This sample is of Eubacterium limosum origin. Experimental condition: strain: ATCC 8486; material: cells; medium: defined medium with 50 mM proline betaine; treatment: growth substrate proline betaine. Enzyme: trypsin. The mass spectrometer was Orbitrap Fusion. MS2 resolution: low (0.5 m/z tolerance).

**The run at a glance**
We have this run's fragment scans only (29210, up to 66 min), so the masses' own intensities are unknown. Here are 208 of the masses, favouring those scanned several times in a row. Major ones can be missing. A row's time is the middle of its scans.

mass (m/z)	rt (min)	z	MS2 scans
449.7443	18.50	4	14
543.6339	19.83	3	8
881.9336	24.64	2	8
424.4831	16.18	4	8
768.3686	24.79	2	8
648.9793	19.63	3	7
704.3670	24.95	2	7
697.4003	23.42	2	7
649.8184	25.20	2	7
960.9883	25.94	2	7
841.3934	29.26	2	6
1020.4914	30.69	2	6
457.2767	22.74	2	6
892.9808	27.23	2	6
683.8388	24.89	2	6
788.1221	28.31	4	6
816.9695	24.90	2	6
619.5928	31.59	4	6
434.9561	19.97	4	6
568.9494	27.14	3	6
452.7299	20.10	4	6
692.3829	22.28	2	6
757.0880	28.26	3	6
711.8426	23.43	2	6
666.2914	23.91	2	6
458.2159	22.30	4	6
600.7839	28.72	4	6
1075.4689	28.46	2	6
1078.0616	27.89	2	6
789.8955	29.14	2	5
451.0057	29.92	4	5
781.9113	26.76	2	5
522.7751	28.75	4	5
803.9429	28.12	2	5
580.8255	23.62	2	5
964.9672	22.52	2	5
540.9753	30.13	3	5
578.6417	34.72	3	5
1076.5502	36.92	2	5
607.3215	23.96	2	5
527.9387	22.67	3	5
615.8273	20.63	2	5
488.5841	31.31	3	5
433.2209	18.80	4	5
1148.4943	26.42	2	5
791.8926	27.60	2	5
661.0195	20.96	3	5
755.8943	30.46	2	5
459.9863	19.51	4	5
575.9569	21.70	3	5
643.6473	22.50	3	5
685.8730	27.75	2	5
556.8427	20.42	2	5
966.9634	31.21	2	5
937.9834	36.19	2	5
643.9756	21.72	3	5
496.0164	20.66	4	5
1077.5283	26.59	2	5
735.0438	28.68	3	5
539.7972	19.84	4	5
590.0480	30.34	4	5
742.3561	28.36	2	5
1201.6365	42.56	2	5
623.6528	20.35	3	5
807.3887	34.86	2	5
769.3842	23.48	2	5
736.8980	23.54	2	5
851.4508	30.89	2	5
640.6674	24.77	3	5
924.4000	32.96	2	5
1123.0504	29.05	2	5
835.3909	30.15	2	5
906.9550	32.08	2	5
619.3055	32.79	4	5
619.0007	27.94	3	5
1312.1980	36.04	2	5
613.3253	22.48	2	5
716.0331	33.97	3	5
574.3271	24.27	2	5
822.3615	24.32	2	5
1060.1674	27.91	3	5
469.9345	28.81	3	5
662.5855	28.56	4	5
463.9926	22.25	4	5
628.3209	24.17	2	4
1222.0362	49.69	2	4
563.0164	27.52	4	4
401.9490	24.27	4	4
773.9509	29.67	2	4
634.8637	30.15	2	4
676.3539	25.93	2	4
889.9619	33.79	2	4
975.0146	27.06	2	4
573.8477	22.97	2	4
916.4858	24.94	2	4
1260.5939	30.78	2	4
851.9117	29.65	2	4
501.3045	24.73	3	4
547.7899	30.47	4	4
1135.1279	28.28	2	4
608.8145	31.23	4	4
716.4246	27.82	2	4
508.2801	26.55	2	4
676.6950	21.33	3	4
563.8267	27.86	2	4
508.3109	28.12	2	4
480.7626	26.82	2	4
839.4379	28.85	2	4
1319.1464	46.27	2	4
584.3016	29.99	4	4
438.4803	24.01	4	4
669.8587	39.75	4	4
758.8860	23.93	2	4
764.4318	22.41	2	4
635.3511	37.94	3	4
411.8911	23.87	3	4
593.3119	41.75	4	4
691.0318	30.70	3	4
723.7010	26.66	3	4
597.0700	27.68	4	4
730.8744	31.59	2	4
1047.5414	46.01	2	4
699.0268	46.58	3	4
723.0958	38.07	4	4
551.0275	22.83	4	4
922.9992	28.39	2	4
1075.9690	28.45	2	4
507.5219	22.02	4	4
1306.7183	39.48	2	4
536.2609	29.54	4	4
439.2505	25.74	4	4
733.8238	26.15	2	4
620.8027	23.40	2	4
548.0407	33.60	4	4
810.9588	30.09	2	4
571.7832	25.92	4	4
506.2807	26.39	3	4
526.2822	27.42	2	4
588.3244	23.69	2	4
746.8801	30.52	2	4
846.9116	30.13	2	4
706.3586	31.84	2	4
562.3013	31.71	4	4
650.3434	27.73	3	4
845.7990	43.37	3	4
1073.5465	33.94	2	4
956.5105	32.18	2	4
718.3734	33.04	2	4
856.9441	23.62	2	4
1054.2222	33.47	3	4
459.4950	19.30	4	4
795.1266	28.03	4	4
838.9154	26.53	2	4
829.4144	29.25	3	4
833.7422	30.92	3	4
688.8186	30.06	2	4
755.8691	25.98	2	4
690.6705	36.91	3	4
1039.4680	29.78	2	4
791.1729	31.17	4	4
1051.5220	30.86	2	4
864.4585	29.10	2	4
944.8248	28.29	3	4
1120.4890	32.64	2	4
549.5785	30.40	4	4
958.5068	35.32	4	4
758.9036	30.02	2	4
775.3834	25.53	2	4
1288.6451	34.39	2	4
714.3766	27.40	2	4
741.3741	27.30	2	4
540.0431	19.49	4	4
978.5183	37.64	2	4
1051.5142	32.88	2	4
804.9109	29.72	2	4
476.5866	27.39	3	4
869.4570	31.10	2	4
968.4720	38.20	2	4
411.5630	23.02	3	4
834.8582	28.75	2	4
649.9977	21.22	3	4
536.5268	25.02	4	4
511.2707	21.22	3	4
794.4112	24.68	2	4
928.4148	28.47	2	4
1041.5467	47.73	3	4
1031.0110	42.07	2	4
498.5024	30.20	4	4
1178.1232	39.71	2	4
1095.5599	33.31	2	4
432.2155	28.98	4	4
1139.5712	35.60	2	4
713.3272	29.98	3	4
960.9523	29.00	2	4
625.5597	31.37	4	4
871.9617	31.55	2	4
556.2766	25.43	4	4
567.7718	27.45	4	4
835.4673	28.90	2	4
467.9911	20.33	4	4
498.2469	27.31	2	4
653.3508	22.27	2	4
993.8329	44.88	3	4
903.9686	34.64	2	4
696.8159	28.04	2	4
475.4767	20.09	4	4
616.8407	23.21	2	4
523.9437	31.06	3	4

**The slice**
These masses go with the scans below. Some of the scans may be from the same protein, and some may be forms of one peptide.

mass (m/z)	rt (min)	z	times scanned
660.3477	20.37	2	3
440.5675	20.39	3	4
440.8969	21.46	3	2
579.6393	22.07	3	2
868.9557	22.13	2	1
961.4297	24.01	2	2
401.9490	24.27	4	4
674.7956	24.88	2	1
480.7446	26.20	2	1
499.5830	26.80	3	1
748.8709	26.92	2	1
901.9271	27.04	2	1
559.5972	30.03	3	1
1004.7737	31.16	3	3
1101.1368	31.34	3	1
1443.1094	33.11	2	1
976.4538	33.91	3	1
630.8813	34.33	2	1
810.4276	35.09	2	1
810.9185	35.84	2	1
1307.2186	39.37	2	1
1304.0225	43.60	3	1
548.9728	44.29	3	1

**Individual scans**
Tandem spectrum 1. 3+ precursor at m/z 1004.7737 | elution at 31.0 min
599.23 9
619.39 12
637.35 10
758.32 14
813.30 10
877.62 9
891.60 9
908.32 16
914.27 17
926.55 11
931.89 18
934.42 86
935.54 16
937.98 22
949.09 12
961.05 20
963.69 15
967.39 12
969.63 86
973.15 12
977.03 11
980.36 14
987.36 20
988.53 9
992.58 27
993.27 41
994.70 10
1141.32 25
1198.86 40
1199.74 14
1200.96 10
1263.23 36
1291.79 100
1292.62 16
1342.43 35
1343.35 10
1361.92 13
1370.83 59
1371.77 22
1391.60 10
Putative IDs:
- GGSAGTGEDDNVVEVEYEIVDDEDDQKK	90%
From: PspC domain-containing protein (B2M23_13155, A0AAC9QVC0)
Fragment assignments: {"b8-18": 599.23, "y7": 877.62, "y24(3+)": 914.27, "y25(3+)": 937.98, "y16(2+)": 977.03, "y8": 992.58, "y19(2+)": 1141.32, "y20(2+)": 1198.86, "y21(2+)": 1263.23, "y22(2+)": 1291.79, "y23(2+)": 1342.43, "y24(2+)": 1370.83}

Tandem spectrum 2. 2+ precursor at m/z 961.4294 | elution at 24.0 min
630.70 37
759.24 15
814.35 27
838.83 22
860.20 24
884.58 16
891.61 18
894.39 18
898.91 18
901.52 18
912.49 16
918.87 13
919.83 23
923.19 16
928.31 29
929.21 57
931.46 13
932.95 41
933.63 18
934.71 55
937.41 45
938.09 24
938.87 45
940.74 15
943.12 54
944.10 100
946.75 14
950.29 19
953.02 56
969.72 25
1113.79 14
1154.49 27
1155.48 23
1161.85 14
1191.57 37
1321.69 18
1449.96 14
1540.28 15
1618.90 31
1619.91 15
Putative IDs: unassigned

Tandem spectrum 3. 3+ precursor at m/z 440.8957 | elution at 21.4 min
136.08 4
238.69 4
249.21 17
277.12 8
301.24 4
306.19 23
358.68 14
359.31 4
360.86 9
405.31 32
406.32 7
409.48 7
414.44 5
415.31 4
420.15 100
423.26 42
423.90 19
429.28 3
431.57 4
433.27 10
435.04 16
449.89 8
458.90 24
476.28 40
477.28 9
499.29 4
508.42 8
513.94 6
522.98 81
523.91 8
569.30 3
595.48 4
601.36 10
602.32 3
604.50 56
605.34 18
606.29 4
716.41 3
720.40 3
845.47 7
Putative IDs:
- LYRPAN(deam)EAVMR	99%
From: Large ribosomal subunit protein bL20 (rplT, A0A0U2WUP4)
Fragment assignments: {"imm(Y)": 136.08, "y4(2+)": 238.69, "a2": 249.21, "b2": 277.12, "b5(2+)": 301.24, "y2": 306.19, "b6(2+)": 358.68, "y6(2+)": 360.86, "y3 or a3": 405.31, "b7(2+)": 423.26, "b3": 433.27, "parent-18(3+)": 435.04, "b8-18(2+)": 449.89, "b8(2+)": 458.90, "y4": 476.28, "y4 iso1": 477.28, "b9-18(2+)": 499.29, "b9(2+)": 508.42, "y9-18(2+)": 513.94, "y9(2+)": 522.98, "y10-18(2+)": 595.48, "b5": 601.36, "b5 iso1": 602.32, "y10(2+)": 604.50, "b6": 716.41, "y6": 720.40, "b7": 845.47}

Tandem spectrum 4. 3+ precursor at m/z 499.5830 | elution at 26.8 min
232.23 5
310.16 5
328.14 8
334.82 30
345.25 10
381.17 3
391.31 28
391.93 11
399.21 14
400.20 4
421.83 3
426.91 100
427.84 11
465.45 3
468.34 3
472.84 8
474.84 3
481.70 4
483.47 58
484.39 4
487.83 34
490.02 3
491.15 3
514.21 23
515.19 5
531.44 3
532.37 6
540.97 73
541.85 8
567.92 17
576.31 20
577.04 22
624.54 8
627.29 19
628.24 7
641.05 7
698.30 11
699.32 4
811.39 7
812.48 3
Putative IDs:
- ESEADLAIHDAIGR	99%
From: NAD-dependent protein deacetylase (cobB, A0AAC9QY94)
Fragment assignments: {"y2": 232.23, "b3-18 or y3-17": 328.14, "y6(2+)": 334.82, "y3": 345.25, "y7(2+)": 391.31, "b4-18 or y4-17": 399.21, "y8(2+)": 426.91, "y9(2+)": 483.47, "b5-18 or y5-17": 514.21, "y5": 531.44, "y10(2+)": 540.97, "y11(2+)": 576.31, "b11(2+)": 577.04, "b12-18(2+)": 624.54, "b6-18": 627.29, "b6-18 iso1": 628.24, "y12(2+)": 641.05, "b7-18": 698.30, "b7-18 iso1": 699.32, "b8-18": 811.39, "b8-18 iso1": 812.48}

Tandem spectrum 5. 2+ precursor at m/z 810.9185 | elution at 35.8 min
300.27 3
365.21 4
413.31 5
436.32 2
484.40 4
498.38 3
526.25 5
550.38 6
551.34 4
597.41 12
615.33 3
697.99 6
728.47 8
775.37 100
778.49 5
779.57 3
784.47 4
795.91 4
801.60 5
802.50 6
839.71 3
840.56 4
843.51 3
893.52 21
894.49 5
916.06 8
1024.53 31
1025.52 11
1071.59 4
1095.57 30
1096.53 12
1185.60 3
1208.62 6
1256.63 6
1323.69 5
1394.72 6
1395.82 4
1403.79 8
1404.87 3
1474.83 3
Putative IDs:
- ILADLAMN(deam)DINAFAK	98%
From: Large ribosomal subunit protein bL20 (rplT, A0A0U2WUP4)
Fragment assignments: {"y3": 365.21, "b4": 413.31, "y4": 436.32, "a5": 498.38, "b5": 526.25, "y5": 550.38, "b6": 597.41, "y13(2+)": 697.99, "b7": 728.47, "y7": 778.49, "y7 iso1": 779.57, "b8": 843.51, "y8": 893.52, "y8 iso1": 894.49, "y9": 1024.53, "y9 iso1": 1025.52, "b10": 1071.59, "y10": 1095.57, "y10 iso1": 1096.53, "b11": 1185.60, "y11": 1208.62, "b12": 1256.63, "y12": 1323.69, "y13": 1394.72, "y13 iso1": 1395.82, "b13": 1403.79, "b13 iso1": 1404.87, "b14": 1474.83}

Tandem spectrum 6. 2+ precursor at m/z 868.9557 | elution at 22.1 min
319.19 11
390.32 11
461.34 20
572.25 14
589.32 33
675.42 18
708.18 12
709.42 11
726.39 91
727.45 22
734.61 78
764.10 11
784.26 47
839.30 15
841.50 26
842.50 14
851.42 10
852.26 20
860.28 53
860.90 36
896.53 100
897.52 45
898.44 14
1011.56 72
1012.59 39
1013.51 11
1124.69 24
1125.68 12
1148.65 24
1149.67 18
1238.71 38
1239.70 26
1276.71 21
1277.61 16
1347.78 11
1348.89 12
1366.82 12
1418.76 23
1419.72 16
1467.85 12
Putative IDs:
- AVVTQNIDGLHQAAGSR	99%
From: NAD-dependent protein deacetylase (cobB, A0AAC9QY94)
Fragment assignments: {"y3": 319.19, "y4": 390.32, "y5": 461.34, "y6-17": 572.25, "y6": 589.32, "y7": 726.39, "y7 iso1": 727.45, "y14(2+)": 734.61, "y15(2+)": 784.26, "b8": 841.50, "b8 iso1": 842.50, "parent-18(2+)": 860.28, "parent-17(2+)": 860.90, "y9": 896.53, "y9 iso1": 897.52, "y10": 1011.56, "y10 iso1": 1012.59, "y11": 1124.69, "y11 iso1": 1125.68, "b11": 1148.65, "b11 iso1": 1149.67, "y12": 1238.71, "y12 iso1": 1239.70, "b12": 1276.71, "b12 iso1": 1277.61, "b13": 1347.78, "y13": 1366.82, "b14": 1418.76, "b14 iso1": 1419.72, "y14": 1467.85}

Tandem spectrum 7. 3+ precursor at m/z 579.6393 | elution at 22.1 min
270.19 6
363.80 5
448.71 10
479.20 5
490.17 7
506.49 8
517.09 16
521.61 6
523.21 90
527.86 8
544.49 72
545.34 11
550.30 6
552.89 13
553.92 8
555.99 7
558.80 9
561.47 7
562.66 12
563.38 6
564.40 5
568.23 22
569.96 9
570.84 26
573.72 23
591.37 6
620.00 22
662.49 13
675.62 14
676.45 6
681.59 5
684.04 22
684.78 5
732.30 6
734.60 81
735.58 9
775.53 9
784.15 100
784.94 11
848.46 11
Putative IDs:
- AVVTQNIDGLHQAAGSR	99%
From: NAD-dependent protein deacetylase (cobB, A0AAC9QY94)
Fragment assignments: {"b3": 270.19, "y9(2+)": 448.71, "y10(2+) or b10(2+)": 506.49, "y15(3+)": 523.21, "y11(2+)": 562.66, "parent-18(3+)": 573.72, "y12(2+)": 620.00, "y13(2+)": 684.04, "y14(2+)": 734.60, "y15(2+)": 784.15}

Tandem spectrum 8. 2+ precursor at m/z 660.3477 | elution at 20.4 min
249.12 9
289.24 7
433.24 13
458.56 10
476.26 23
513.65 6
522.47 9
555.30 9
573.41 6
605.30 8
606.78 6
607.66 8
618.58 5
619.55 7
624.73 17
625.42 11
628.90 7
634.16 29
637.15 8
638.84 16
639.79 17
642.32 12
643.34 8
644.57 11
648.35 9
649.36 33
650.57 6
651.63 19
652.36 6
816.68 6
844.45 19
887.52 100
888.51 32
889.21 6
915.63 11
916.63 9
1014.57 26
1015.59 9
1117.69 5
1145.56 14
Putative IDs:
- LYRPANEAVMR	99%
From: Large ribosomal subunit protein bL20 (rplT, A0A0U2WUP4)
Fragment assignments: {"a2": 249.12, "y2-17": 289.24, "b3": 433.24, "y4": 476.26, "y9(2+)": 522.47, "y5": 605.30, "parent-18(2+)": 651.63, "b7": 844.45, "y8": 887.52, "y8 iso1": 888.51, "b8": 915.63, "b9": 1014.57, "b9 iso1": 1015.59, "a10": 1117.69, "b10": 1145.56}

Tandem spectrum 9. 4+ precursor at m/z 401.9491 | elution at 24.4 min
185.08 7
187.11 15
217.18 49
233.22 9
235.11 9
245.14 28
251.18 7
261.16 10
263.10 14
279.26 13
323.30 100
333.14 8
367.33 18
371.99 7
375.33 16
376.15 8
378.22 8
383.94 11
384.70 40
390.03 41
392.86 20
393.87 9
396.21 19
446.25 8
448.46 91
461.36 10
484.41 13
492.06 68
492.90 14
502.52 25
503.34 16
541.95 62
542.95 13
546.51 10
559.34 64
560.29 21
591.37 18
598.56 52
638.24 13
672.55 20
Putative IDs:
- MMFLDAKPNAAHMK	99%
From: NAD-dependent protein deacetylase (cobB, A0AAC9QY94)
Fragment assignments: {"a2": 235.11, "b2-18": 245.14, "y2-17": 261.16, "b2": 263.10, "y5(2+)": 279.26, "y9(3+)": 323.30, "y7(2+)": 384.70, "y12(3+) or y8(2+)": 448.46, "y9(2+)": 484.41, "y13(3+)": 492.06, "y10(2+)": 541.95, "y11(2+)": 598.56, "b5": 638.24}

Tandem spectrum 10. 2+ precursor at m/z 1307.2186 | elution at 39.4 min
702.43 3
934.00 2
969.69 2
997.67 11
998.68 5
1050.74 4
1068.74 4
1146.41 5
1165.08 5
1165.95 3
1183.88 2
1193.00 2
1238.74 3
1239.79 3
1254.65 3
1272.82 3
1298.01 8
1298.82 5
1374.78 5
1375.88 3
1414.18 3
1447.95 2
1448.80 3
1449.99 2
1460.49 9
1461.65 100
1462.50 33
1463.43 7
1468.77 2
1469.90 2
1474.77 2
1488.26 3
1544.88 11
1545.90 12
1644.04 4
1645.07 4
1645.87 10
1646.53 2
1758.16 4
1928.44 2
Putative IDs: not identified

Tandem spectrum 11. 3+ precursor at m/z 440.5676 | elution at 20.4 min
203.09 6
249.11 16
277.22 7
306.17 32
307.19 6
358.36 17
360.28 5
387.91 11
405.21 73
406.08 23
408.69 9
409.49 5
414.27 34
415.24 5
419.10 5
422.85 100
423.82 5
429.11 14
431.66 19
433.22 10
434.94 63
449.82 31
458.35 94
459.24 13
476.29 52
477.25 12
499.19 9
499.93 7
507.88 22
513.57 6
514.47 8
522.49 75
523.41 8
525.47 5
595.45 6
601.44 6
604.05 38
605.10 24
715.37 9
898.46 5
Same neutral mass as scan 8, at another charge and at about the same time. The peaks in common include scan 8's b3, y4 and y9(2+).
Putative IDs:
- LYRPANEAVMR	99%
From: Large ribosomal subunit protein bL20 (rplT, A0A0U2WUP4)
Fragment assignments: {"y3(2+)": 203.09, "a2": 249.11, "b2": 277.22, "y2": 306.17, "b6(2+)": 358.36, "y6(2+)": 360.28, "y3": 405.21, "y3 iso1": 406.08, "b7(2+)": 422.85, "b3": 433.22, "parent-18(3+)": 434.94, "b8(2+)": 458.35, "y4": 476.29, "y4 iso1": 477.25, "b9-17(2+) or b9-18(2+)": 499.19, "b9(2+)": 507.88, "y9(2+)": 522.49, "b5": 601.44, "y10(2+)": 604.05, "b6": 715.37, "b8-17": 898.46}

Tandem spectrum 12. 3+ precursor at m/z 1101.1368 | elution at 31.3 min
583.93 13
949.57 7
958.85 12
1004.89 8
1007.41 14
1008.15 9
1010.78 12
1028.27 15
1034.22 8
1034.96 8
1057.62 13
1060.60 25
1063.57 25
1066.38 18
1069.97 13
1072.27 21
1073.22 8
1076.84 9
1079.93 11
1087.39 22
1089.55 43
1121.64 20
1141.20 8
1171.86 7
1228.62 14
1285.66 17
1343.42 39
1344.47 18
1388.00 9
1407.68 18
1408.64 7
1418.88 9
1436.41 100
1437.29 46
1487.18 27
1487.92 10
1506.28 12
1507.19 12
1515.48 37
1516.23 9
Compared with scan 1, this peptide measures about 289.09 Da heavier. Shifted by that mass, divided by the ion's charge: scan 1's y16(2+) to 1121.64 (y19(2+) here), y19(2+) to 1285.66 (y22(2+) here), y20(2+) to 1343.42 (y23(2+) here), y21(2+) to 1407.68 (y24(2+) here), y22(2+) to 1436.41 (y25(2+) here).
Putative IDs:
- GGSAGTGEDDNVVEVEYEIVDDEDDQKKSDS	90%
From: PspC domain-containing protein (B2M23_13155, A0AAC9QVC0)
Fragment assignments: {"y10(2+)": 583.93, "y17(2+)": 1007.41, "y27(3+) or b20(2+)": 1010.78, "b30(3+)": 1066.38, "y18(2+)": 1072.27, "y19(2+)": 1121.64, "y22(2+)": 1285.66, "y23(2+)": 1343.42, "y24(2+)": 1407.68, "y25(2+)": 1436.41, "y27-18(2+)": 1506.28, "y27(2+)": 1515.48}

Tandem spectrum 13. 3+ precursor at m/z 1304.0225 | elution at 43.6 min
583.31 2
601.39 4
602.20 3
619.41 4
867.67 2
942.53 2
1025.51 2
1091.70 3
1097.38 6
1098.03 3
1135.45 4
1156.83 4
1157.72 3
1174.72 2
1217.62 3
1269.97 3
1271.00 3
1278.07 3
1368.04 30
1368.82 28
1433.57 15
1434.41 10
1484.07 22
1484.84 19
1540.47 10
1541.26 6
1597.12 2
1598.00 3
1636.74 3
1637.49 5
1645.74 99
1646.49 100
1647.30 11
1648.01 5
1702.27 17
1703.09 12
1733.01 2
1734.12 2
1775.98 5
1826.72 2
Putative IDs: unassigned

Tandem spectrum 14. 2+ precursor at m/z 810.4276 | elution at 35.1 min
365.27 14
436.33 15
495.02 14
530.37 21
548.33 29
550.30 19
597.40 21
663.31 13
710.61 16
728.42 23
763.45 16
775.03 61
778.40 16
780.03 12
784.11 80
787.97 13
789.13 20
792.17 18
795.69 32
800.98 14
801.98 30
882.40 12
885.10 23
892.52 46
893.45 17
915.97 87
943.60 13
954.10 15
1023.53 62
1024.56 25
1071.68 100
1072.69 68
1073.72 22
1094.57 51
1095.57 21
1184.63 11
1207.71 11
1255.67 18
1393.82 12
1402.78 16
Compared with scan 5, this peptide measures about 0.98 Da lighter. Recurring here: that scan's b6, b7, y3, y4, y5 and y7.
Putative IDs:
- ILADLAMNDINAFAK	99%
From: Large ribosomal subunit protein bL20 (rplT, A0A0U2WUP4)
Fragment assignments: {"y3": 365.27, "y4": 436.33, "y5": 550.30, "b6": 597.40, "y6": 663.31, "b7": 728.42, "y7": 778.40, "y8": 892.52, "y8 iso1": 893.45, "y9": 1023.53, "y9 iso1": 1024.56, "y10": 1094.57, "y10 iso1": 1095.57, "b11": 1184.63, "y11": 1207.71, "b12": 1255.67, "y13": 1393.82, "b13": 1402.78}

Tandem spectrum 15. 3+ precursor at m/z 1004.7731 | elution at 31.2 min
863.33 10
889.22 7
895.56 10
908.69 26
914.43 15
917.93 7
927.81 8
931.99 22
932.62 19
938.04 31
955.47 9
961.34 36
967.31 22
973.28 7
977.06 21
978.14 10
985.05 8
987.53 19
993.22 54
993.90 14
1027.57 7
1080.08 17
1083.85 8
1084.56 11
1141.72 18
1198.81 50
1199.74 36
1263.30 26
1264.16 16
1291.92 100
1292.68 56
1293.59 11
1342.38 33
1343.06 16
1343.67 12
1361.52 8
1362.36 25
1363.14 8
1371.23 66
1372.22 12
Same precursor as scan 1 and at about the same time. Shared peaks include scan 1's y16(2+), y20(2+), y21(2+), y22(2+), y23(2+) and y25(3+).
Putative IDs:
- GGSAGTGEDDNVVEVEYEIVDDEDDQKK	90%
From: PspC domain-containing protein (B2M23_13155, A0AAC9QVC0)
Fragment assignments: {"y14(2+)": 863.33, "y15(2+)": 927.81, "y25(3+)": 938.04, "b11 or b19(2+)": 961.34, "y16(2+)": 977.06, "y18(2+)": 1083.85, "y20(2+)": 1198.81, "y21(2+)": 1263.30, "y22(2+)": 1291.92, "y23(2+)": 1342.38}

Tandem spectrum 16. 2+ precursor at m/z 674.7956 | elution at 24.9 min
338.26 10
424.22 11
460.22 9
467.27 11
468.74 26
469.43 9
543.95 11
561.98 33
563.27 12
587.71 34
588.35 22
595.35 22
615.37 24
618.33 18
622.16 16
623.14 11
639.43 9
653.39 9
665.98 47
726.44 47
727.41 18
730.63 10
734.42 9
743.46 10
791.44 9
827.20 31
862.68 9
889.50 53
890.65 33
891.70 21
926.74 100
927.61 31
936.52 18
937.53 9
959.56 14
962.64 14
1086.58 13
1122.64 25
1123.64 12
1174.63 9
Putative IDs:
- SSN(deam)GLYMQEYR	95%
From: NAD-dependent protein deacetylase (cobB, A0AAC9QY94)
Fragment assignments: {"y2": 338.26, "b5": 460.22, "y3": 467.27, "y9(2+)": 587.71, "y4": 595.35, "parent-18(2+)": 665.98, "y5": 726.44, "y5 iso1": 727.41, "y6": 889.50, "y6 iso1": 890.65, "y9 or b10": 1174.63}

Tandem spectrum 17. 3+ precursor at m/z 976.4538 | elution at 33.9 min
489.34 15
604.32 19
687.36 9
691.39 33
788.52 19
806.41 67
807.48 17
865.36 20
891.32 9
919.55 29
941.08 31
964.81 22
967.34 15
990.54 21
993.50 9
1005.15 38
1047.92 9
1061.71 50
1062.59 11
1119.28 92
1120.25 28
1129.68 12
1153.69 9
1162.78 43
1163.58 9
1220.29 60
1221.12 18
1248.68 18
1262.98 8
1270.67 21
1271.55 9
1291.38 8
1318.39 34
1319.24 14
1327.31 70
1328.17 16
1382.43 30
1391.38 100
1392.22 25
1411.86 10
Putative IDs:
- C(cam)DAC(cam)GGMIKPDVVLYEEALDSDTIQK	99%
From: NAD-dependent protein deacetylase (cobB, A0AAC9QY94)
Fragment assignments: {"y4": 489.34, "y5": 604.32, "y6": 691.39, "y7": 806.41, "y7 iso1": 807.48, "b8": 865.36, "y8 or y16(2+)": 919.55, "y9": 990.54, "b9": 993.50, "b18(2+)": 1005.15, "b19(2+)": 1061.71, "b20(2+)": 1119.28, "b21-18(2+)": 1153.69, "b21(2+)": 1162.78, "b22(2+)": 1220.29, "y11": 1248.68, "b23(2+)": 1270.67, "y23(2+)": 1291.38, "b24(2+)": 1327.31, "b25(2+)": 1391.38}

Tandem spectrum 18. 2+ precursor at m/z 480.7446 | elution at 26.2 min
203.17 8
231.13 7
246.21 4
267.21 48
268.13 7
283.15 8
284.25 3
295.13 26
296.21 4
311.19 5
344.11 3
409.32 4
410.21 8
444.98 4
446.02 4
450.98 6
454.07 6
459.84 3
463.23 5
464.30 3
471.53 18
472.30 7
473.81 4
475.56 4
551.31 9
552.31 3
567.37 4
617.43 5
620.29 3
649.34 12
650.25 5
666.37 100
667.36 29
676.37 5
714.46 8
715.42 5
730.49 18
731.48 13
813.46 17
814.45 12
Putative IDs:
- FFDAAYVK	99%
From: NAD-dependent protein deacetylase (cobB, A0AAC9QY94)
Fragment assignments: {"y2": 246.21, "a2": 267.21, "b2": 295.13, "y3": 409.32, "b3": 410.21, "parent-18(2+)": 471.53, "y5": 551.31, "b5": 552.31, "y6-17": 649.34, "y6-17 iso1": 650.25, "y6": 666.37, "y6 iso1": 667.36, "y7": 813.46, "b7": 814.45}

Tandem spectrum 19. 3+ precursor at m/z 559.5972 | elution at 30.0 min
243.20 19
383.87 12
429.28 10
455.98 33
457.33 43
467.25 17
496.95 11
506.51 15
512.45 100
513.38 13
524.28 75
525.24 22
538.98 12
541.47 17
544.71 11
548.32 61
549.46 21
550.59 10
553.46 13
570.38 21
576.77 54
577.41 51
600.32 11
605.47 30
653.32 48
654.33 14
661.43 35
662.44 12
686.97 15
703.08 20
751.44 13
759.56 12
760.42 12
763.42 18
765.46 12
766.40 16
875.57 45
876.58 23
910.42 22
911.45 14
Putative IDs:
- HFSEVYFLEGYER via the M+1 peak	90%
From: Corrinoid activation enzyme RamQ (ramQ, P0DX10)
Fragment assignments: {"y6(2+)": 383.87, "b7(2+)": 455.98, "y7(2+)": 457.33, "y3": 467.25, "b8(2+)": 512.45, "y4": 524.28, "y4 iso1": 525.24, "y8(2+)": 538.98, "parent-18(3+)": 553.46, "b9(2+)": 576.77, "b5": 600.32, "b10(2+)": 605.47, "y5": 653.32, "y5 iso1": 654.33, "b11(2+)": 686.97, "b12(2+)": 751.44, "b6": 763.42, "y6": 766.40, "b7": 910.42, "b7 iso1": 911.45}

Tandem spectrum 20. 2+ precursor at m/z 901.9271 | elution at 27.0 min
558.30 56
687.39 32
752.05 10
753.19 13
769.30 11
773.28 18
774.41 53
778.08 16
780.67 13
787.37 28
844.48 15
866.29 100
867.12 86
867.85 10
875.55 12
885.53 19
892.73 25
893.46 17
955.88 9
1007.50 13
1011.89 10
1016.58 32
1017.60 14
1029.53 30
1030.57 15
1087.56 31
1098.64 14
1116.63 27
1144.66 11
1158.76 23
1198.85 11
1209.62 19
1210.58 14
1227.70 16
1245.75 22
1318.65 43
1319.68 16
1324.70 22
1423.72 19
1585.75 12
Putative IDs:
- LEEIC(cam)AAIESEPNEAK	99%
From: FadR/GntR family transcriptional regulator (PTZ04_02665, A0ABT5UJT0)
Fragment assignments: {"y5": 558.30, "y6": 687.39, "b7-18": 769.30, "y7": 774.41, "b7": 787.37, "y8-18": 885.53, "y9": 1016.58, "y9 iso1": 1017.60, "b9": 1029.53, "b9 iso1": 1030.57, "y10": 1087.56, "b10-18": 1098.64, "b10": 1116.63, "y11": 1158.76, "b11-18": 1227.70, "b11": 1245.75, "y12": 1318.65, "y12 iso1": 1319.68, "b12-18": 1324.70, "b14": 1585.75}

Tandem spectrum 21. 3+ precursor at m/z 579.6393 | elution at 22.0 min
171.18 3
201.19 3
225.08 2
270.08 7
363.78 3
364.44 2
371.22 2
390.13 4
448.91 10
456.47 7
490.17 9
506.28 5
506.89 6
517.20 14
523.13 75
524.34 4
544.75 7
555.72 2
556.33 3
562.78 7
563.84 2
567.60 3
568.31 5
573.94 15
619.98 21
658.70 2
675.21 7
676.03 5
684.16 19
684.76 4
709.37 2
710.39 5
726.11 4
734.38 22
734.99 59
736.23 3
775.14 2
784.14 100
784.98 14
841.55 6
Same precursor as scan 7 and at about the same time. Recurring here: that scan's b3, y9(2+), y11(2+), y12(2+), y13(2+), y14(2+), y15(2+) and y15(3+).
Putative IDs:
- AVVTQNIDGLHQAAGSR	99%
From: NAD-dependent protein deacetylase (cobB, A0AAC9QY94)
Fragment assignments: {"b3": 270.08, "y4": 390.13, "y9(2+)": 448.91, "y14(3+)": 490.17, "y15-18(3+) or y15-17(3+)": 517.20, "y15(3+)": 523.13, "y11(2+)": 562.78, "y12(2+)": 619.98, "y13(2+)": 684.16, "y14(2+)": 734.38, "y15(2+)": 784.14}

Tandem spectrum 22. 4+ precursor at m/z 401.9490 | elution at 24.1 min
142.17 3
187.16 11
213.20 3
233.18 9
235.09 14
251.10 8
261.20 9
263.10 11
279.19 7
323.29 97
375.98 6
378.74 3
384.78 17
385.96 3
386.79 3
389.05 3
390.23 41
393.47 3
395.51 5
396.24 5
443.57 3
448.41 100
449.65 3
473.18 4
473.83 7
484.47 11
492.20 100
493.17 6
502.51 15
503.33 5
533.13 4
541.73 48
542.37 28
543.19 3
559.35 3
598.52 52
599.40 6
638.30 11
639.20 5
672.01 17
Same precursor as scan 9 and at about the same time. Shared peaks include that scan's b5, y5(2+), y7(2+), y9(2+), y9(3+), y10(2+), y11(2+) and y13(3+).
Putative IDs:
- MMFLDAKPNAAHMK	99%
From: NAD-dependent protein deacetylase (cobB, A0AAC9QY94)
Fragment assignments: {"a2": 235.09, "y2-17": 261.20, "b2": 263.10, "y5(2+)": 279.19, "y9(3+)": 323.29, "y7(2+)": 384.78, "y12(3+) or y8(2+)": 448.41, "y9(2+)": 484.47, "y13(3+)": 492.20, "y10(2+)": 541.73, "y11(2+)": 598.52, "b5": 638.30, "b5 iso1": 639.20, "y12(2+)": 672.01}

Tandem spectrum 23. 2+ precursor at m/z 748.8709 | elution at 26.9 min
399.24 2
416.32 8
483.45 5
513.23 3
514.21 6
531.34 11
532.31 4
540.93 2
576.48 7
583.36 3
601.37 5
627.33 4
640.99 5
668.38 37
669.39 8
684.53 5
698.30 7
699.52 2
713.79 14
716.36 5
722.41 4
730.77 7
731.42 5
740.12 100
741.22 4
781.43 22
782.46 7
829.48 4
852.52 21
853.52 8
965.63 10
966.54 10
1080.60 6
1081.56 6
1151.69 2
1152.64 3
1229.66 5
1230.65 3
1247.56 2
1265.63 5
Same neutral mass as scan 4, in a different charge state and at about the same time. Shared peaks include that scan's y5, y9(2+), y10(2+), y11(2+) and y12(2+).
Putative IDs:
- ESEADLAIHDAIGR	99%
From: NAD-dependent protein deacetylase (cobB, A0AAC9QY94)
Fragment assignments: {"y4": 416.32, "y9(2+)": 483.45, "y5-18": 513.23, "b5-18": 514.21, "y5": 531.34, "y10(2+)": 540.93, "y11(2+)": 576.48, "b6-18": 627.33, "y12(2+)": 640.99, "y6": 668.38, "y6 iso1": 669.39, "y13(2+)": 684.53, "b7-18": 698.30, "b7": 716.36, "parent-18(2+)": 740.12, "y7": 781.43, "y7 iso1": 782.46, "b8": 829.48, "y8": 852.52, "y8 iso1": 853.52, "y9": 965.63, "b9": 966.54, "y10": 1080.60, "b10": 1081.56, "y11": 1151.69, "b11": 1152.64, "b12-18": 1247.56, "b12": 1265.63}

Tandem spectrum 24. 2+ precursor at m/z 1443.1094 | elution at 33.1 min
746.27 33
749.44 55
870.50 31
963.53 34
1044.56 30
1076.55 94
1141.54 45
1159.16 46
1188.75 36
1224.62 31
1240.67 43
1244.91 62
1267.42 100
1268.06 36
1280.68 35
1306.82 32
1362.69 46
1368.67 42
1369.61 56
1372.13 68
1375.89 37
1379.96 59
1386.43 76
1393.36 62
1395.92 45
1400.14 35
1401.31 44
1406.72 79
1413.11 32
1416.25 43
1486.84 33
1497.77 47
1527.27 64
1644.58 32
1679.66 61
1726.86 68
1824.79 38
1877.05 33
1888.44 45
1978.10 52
Putative IDs:
- GGSAGTGEDDNVVEVEYEIVDDEDDQK via the M+1 peak	90%
From: PspC domain-containing protein (B2M23_13155, A0AAC9QVC0)
Fragment assignments: {"y6": 749.44, "y8": 963.53, "y9": 1076.55, "b13-18": 1141.54, "y23(2+)": 1306.82, "y11": 1368.67, "y12": 1497.77, "b17": 1679.66, "y15": 1824.79}

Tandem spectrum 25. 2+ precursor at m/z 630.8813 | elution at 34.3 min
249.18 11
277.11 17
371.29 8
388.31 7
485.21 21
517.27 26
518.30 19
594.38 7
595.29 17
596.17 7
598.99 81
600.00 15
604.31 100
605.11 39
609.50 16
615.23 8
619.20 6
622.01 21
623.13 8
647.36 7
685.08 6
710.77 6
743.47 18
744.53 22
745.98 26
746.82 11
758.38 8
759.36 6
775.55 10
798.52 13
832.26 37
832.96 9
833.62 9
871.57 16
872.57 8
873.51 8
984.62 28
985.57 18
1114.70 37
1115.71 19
Putative IDs:
- IYLQILEQIK	99%
From: FadR/GntR family transcriptional regulator (PTZ04_02665, A0ABT5UJT0)
Fragment assignments: {"a2": 249.18, "b2": 277.11, "y3-17": 371.29, "y3": 388.31, "y4": 517.27, "b4": 518.30, "parent-18(2+)": 622.01, "y6": 743.47, "b6": 744.53, "y7": 871.57, "y7 iso1": 872.57, "b7": 873.51, "y8": 984.62, "y8 iso1": 985.57, "b9": 1114.70, "b9 iso1": 1115.71}

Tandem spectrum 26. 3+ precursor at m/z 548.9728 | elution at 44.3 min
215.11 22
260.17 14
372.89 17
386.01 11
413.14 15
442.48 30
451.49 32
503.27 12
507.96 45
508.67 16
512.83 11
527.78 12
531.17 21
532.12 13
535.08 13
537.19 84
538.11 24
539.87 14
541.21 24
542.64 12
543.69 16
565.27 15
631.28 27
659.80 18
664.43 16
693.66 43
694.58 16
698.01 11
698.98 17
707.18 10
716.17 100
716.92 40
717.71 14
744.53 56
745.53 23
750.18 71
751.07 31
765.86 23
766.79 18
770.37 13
Putative IDs:
- DVLNSASTLIEELIK	99%
From: FadR/GntR family transcriptional regulator (PTZ04_02665, A0ABT5UJT0)
Fragment assignments: {"b2": 215.11, "y2": 260.17, "y6(2+)": 372.89, "b9-18(2+) or b4": 442.48, "b9(2+)": 451.49, "b10(2+)": 507.96, "y5": 631.28, "y12(2+)": 659.80, "b13(2+)": 693.66, "y13(2+)": 716.17, "y6": 744.53, "y6 iso1": 745.53, "b14(2+)": 750.18, "y14(2+)": 765.86}

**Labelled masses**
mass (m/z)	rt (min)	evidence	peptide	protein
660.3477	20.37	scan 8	LYRPANEAVMR	rplT
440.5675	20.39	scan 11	LYRPANEAVMR	rplT
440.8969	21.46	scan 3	LYRPAN(deam)EAVMR	rplT
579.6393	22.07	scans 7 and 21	AVVTQNIDGLHQAAGSR	cobB
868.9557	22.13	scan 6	AVVTQNIDGLHQAAGSR	cobB
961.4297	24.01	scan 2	unknown	-
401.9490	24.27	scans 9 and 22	MMFLDAKPNAAHMK	cobB
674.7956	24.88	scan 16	SSN(deam)GLYMQEYR	cobB
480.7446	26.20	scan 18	FFDAAYVK	cobB
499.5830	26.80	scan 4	ESEADLAIHDAIGR	cobB
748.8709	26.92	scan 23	ESEADLAIHDAIGR	cobB
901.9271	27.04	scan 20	LEEIC(cam)AAIESEPNEAK	FadR/GntR family transcriptional regulator (A0ABT5UJT0)
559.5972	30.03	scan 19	HFSEVYFLEGYER via the M+1 peak	ramQ
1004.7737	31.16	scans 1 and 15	GGSAGTGEDDNVVEVEYEIVDDEDDQKK	PspC domain-containing protein (A0AAC9QVC0)
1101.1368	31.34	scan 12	GGSAGTGEDDNVVEVEYEIVDDEDDQKKSDS	PspC domain-containing protein (A0AAC9QVC0)
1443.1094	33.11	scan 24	GGSAGTGEDDNVVEVEYEIVDDEDDQK via the M+1 peak	PspC domain-containing protein (A0AAC9QVC0)
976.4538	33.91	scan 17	C(cam)DAC(cam)GGMIKPDVVLYEEALDSDTIQK	cobB
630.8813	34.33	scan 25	IYLQILEQIK	FadR/GntR family transcriptional regulator (A0ABT5UJT0)
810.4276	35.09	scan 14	ILADLAMNDINAFAK	rplT
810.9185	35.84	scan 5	ILADLAMN(deam)DINAFAK	rplT
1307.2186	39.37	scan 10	unknown	-
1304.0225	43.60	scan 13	unknown	-
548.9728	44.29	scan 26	DVLNSASTLIEELIK	FadR/GntR family transcriptional regulator (A0ABT5UJT0)

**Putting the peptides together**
- Scans 1, 12, 15 and 24: 3 peptides of PspC domain-containing protein (B2M23_13155, A0AAC9QVC0). These scans cover residues 71-101 of its 101 residues.
- Scans 3, 5, 8, 11 and 14: 2 peptides of Large ribosomal subunit protein bL20 (rplT, A0A0U2WUP4). These scans cover residues 31-41 and 94-108 of its 118 residues.
- Scans 4, 6, 7, 9, 16, 17, 18, 21, 22 and 23: 6 peptides of NAD-dependent protein deacetylase (cobB, A0AAC9QY94). These scans cover residues 36-46, 73-86, 98-114, 134-141, 149-174 and 220-233 of its 242 residues.
- Scans 20, 25 and 26: 3 peptides of FadR/GntR family transcriptional regulator (PTZ04_02665, A0ABT5UJT0). These scans cover residues 11-20, 127-142 and 165-179 of its 244 residues.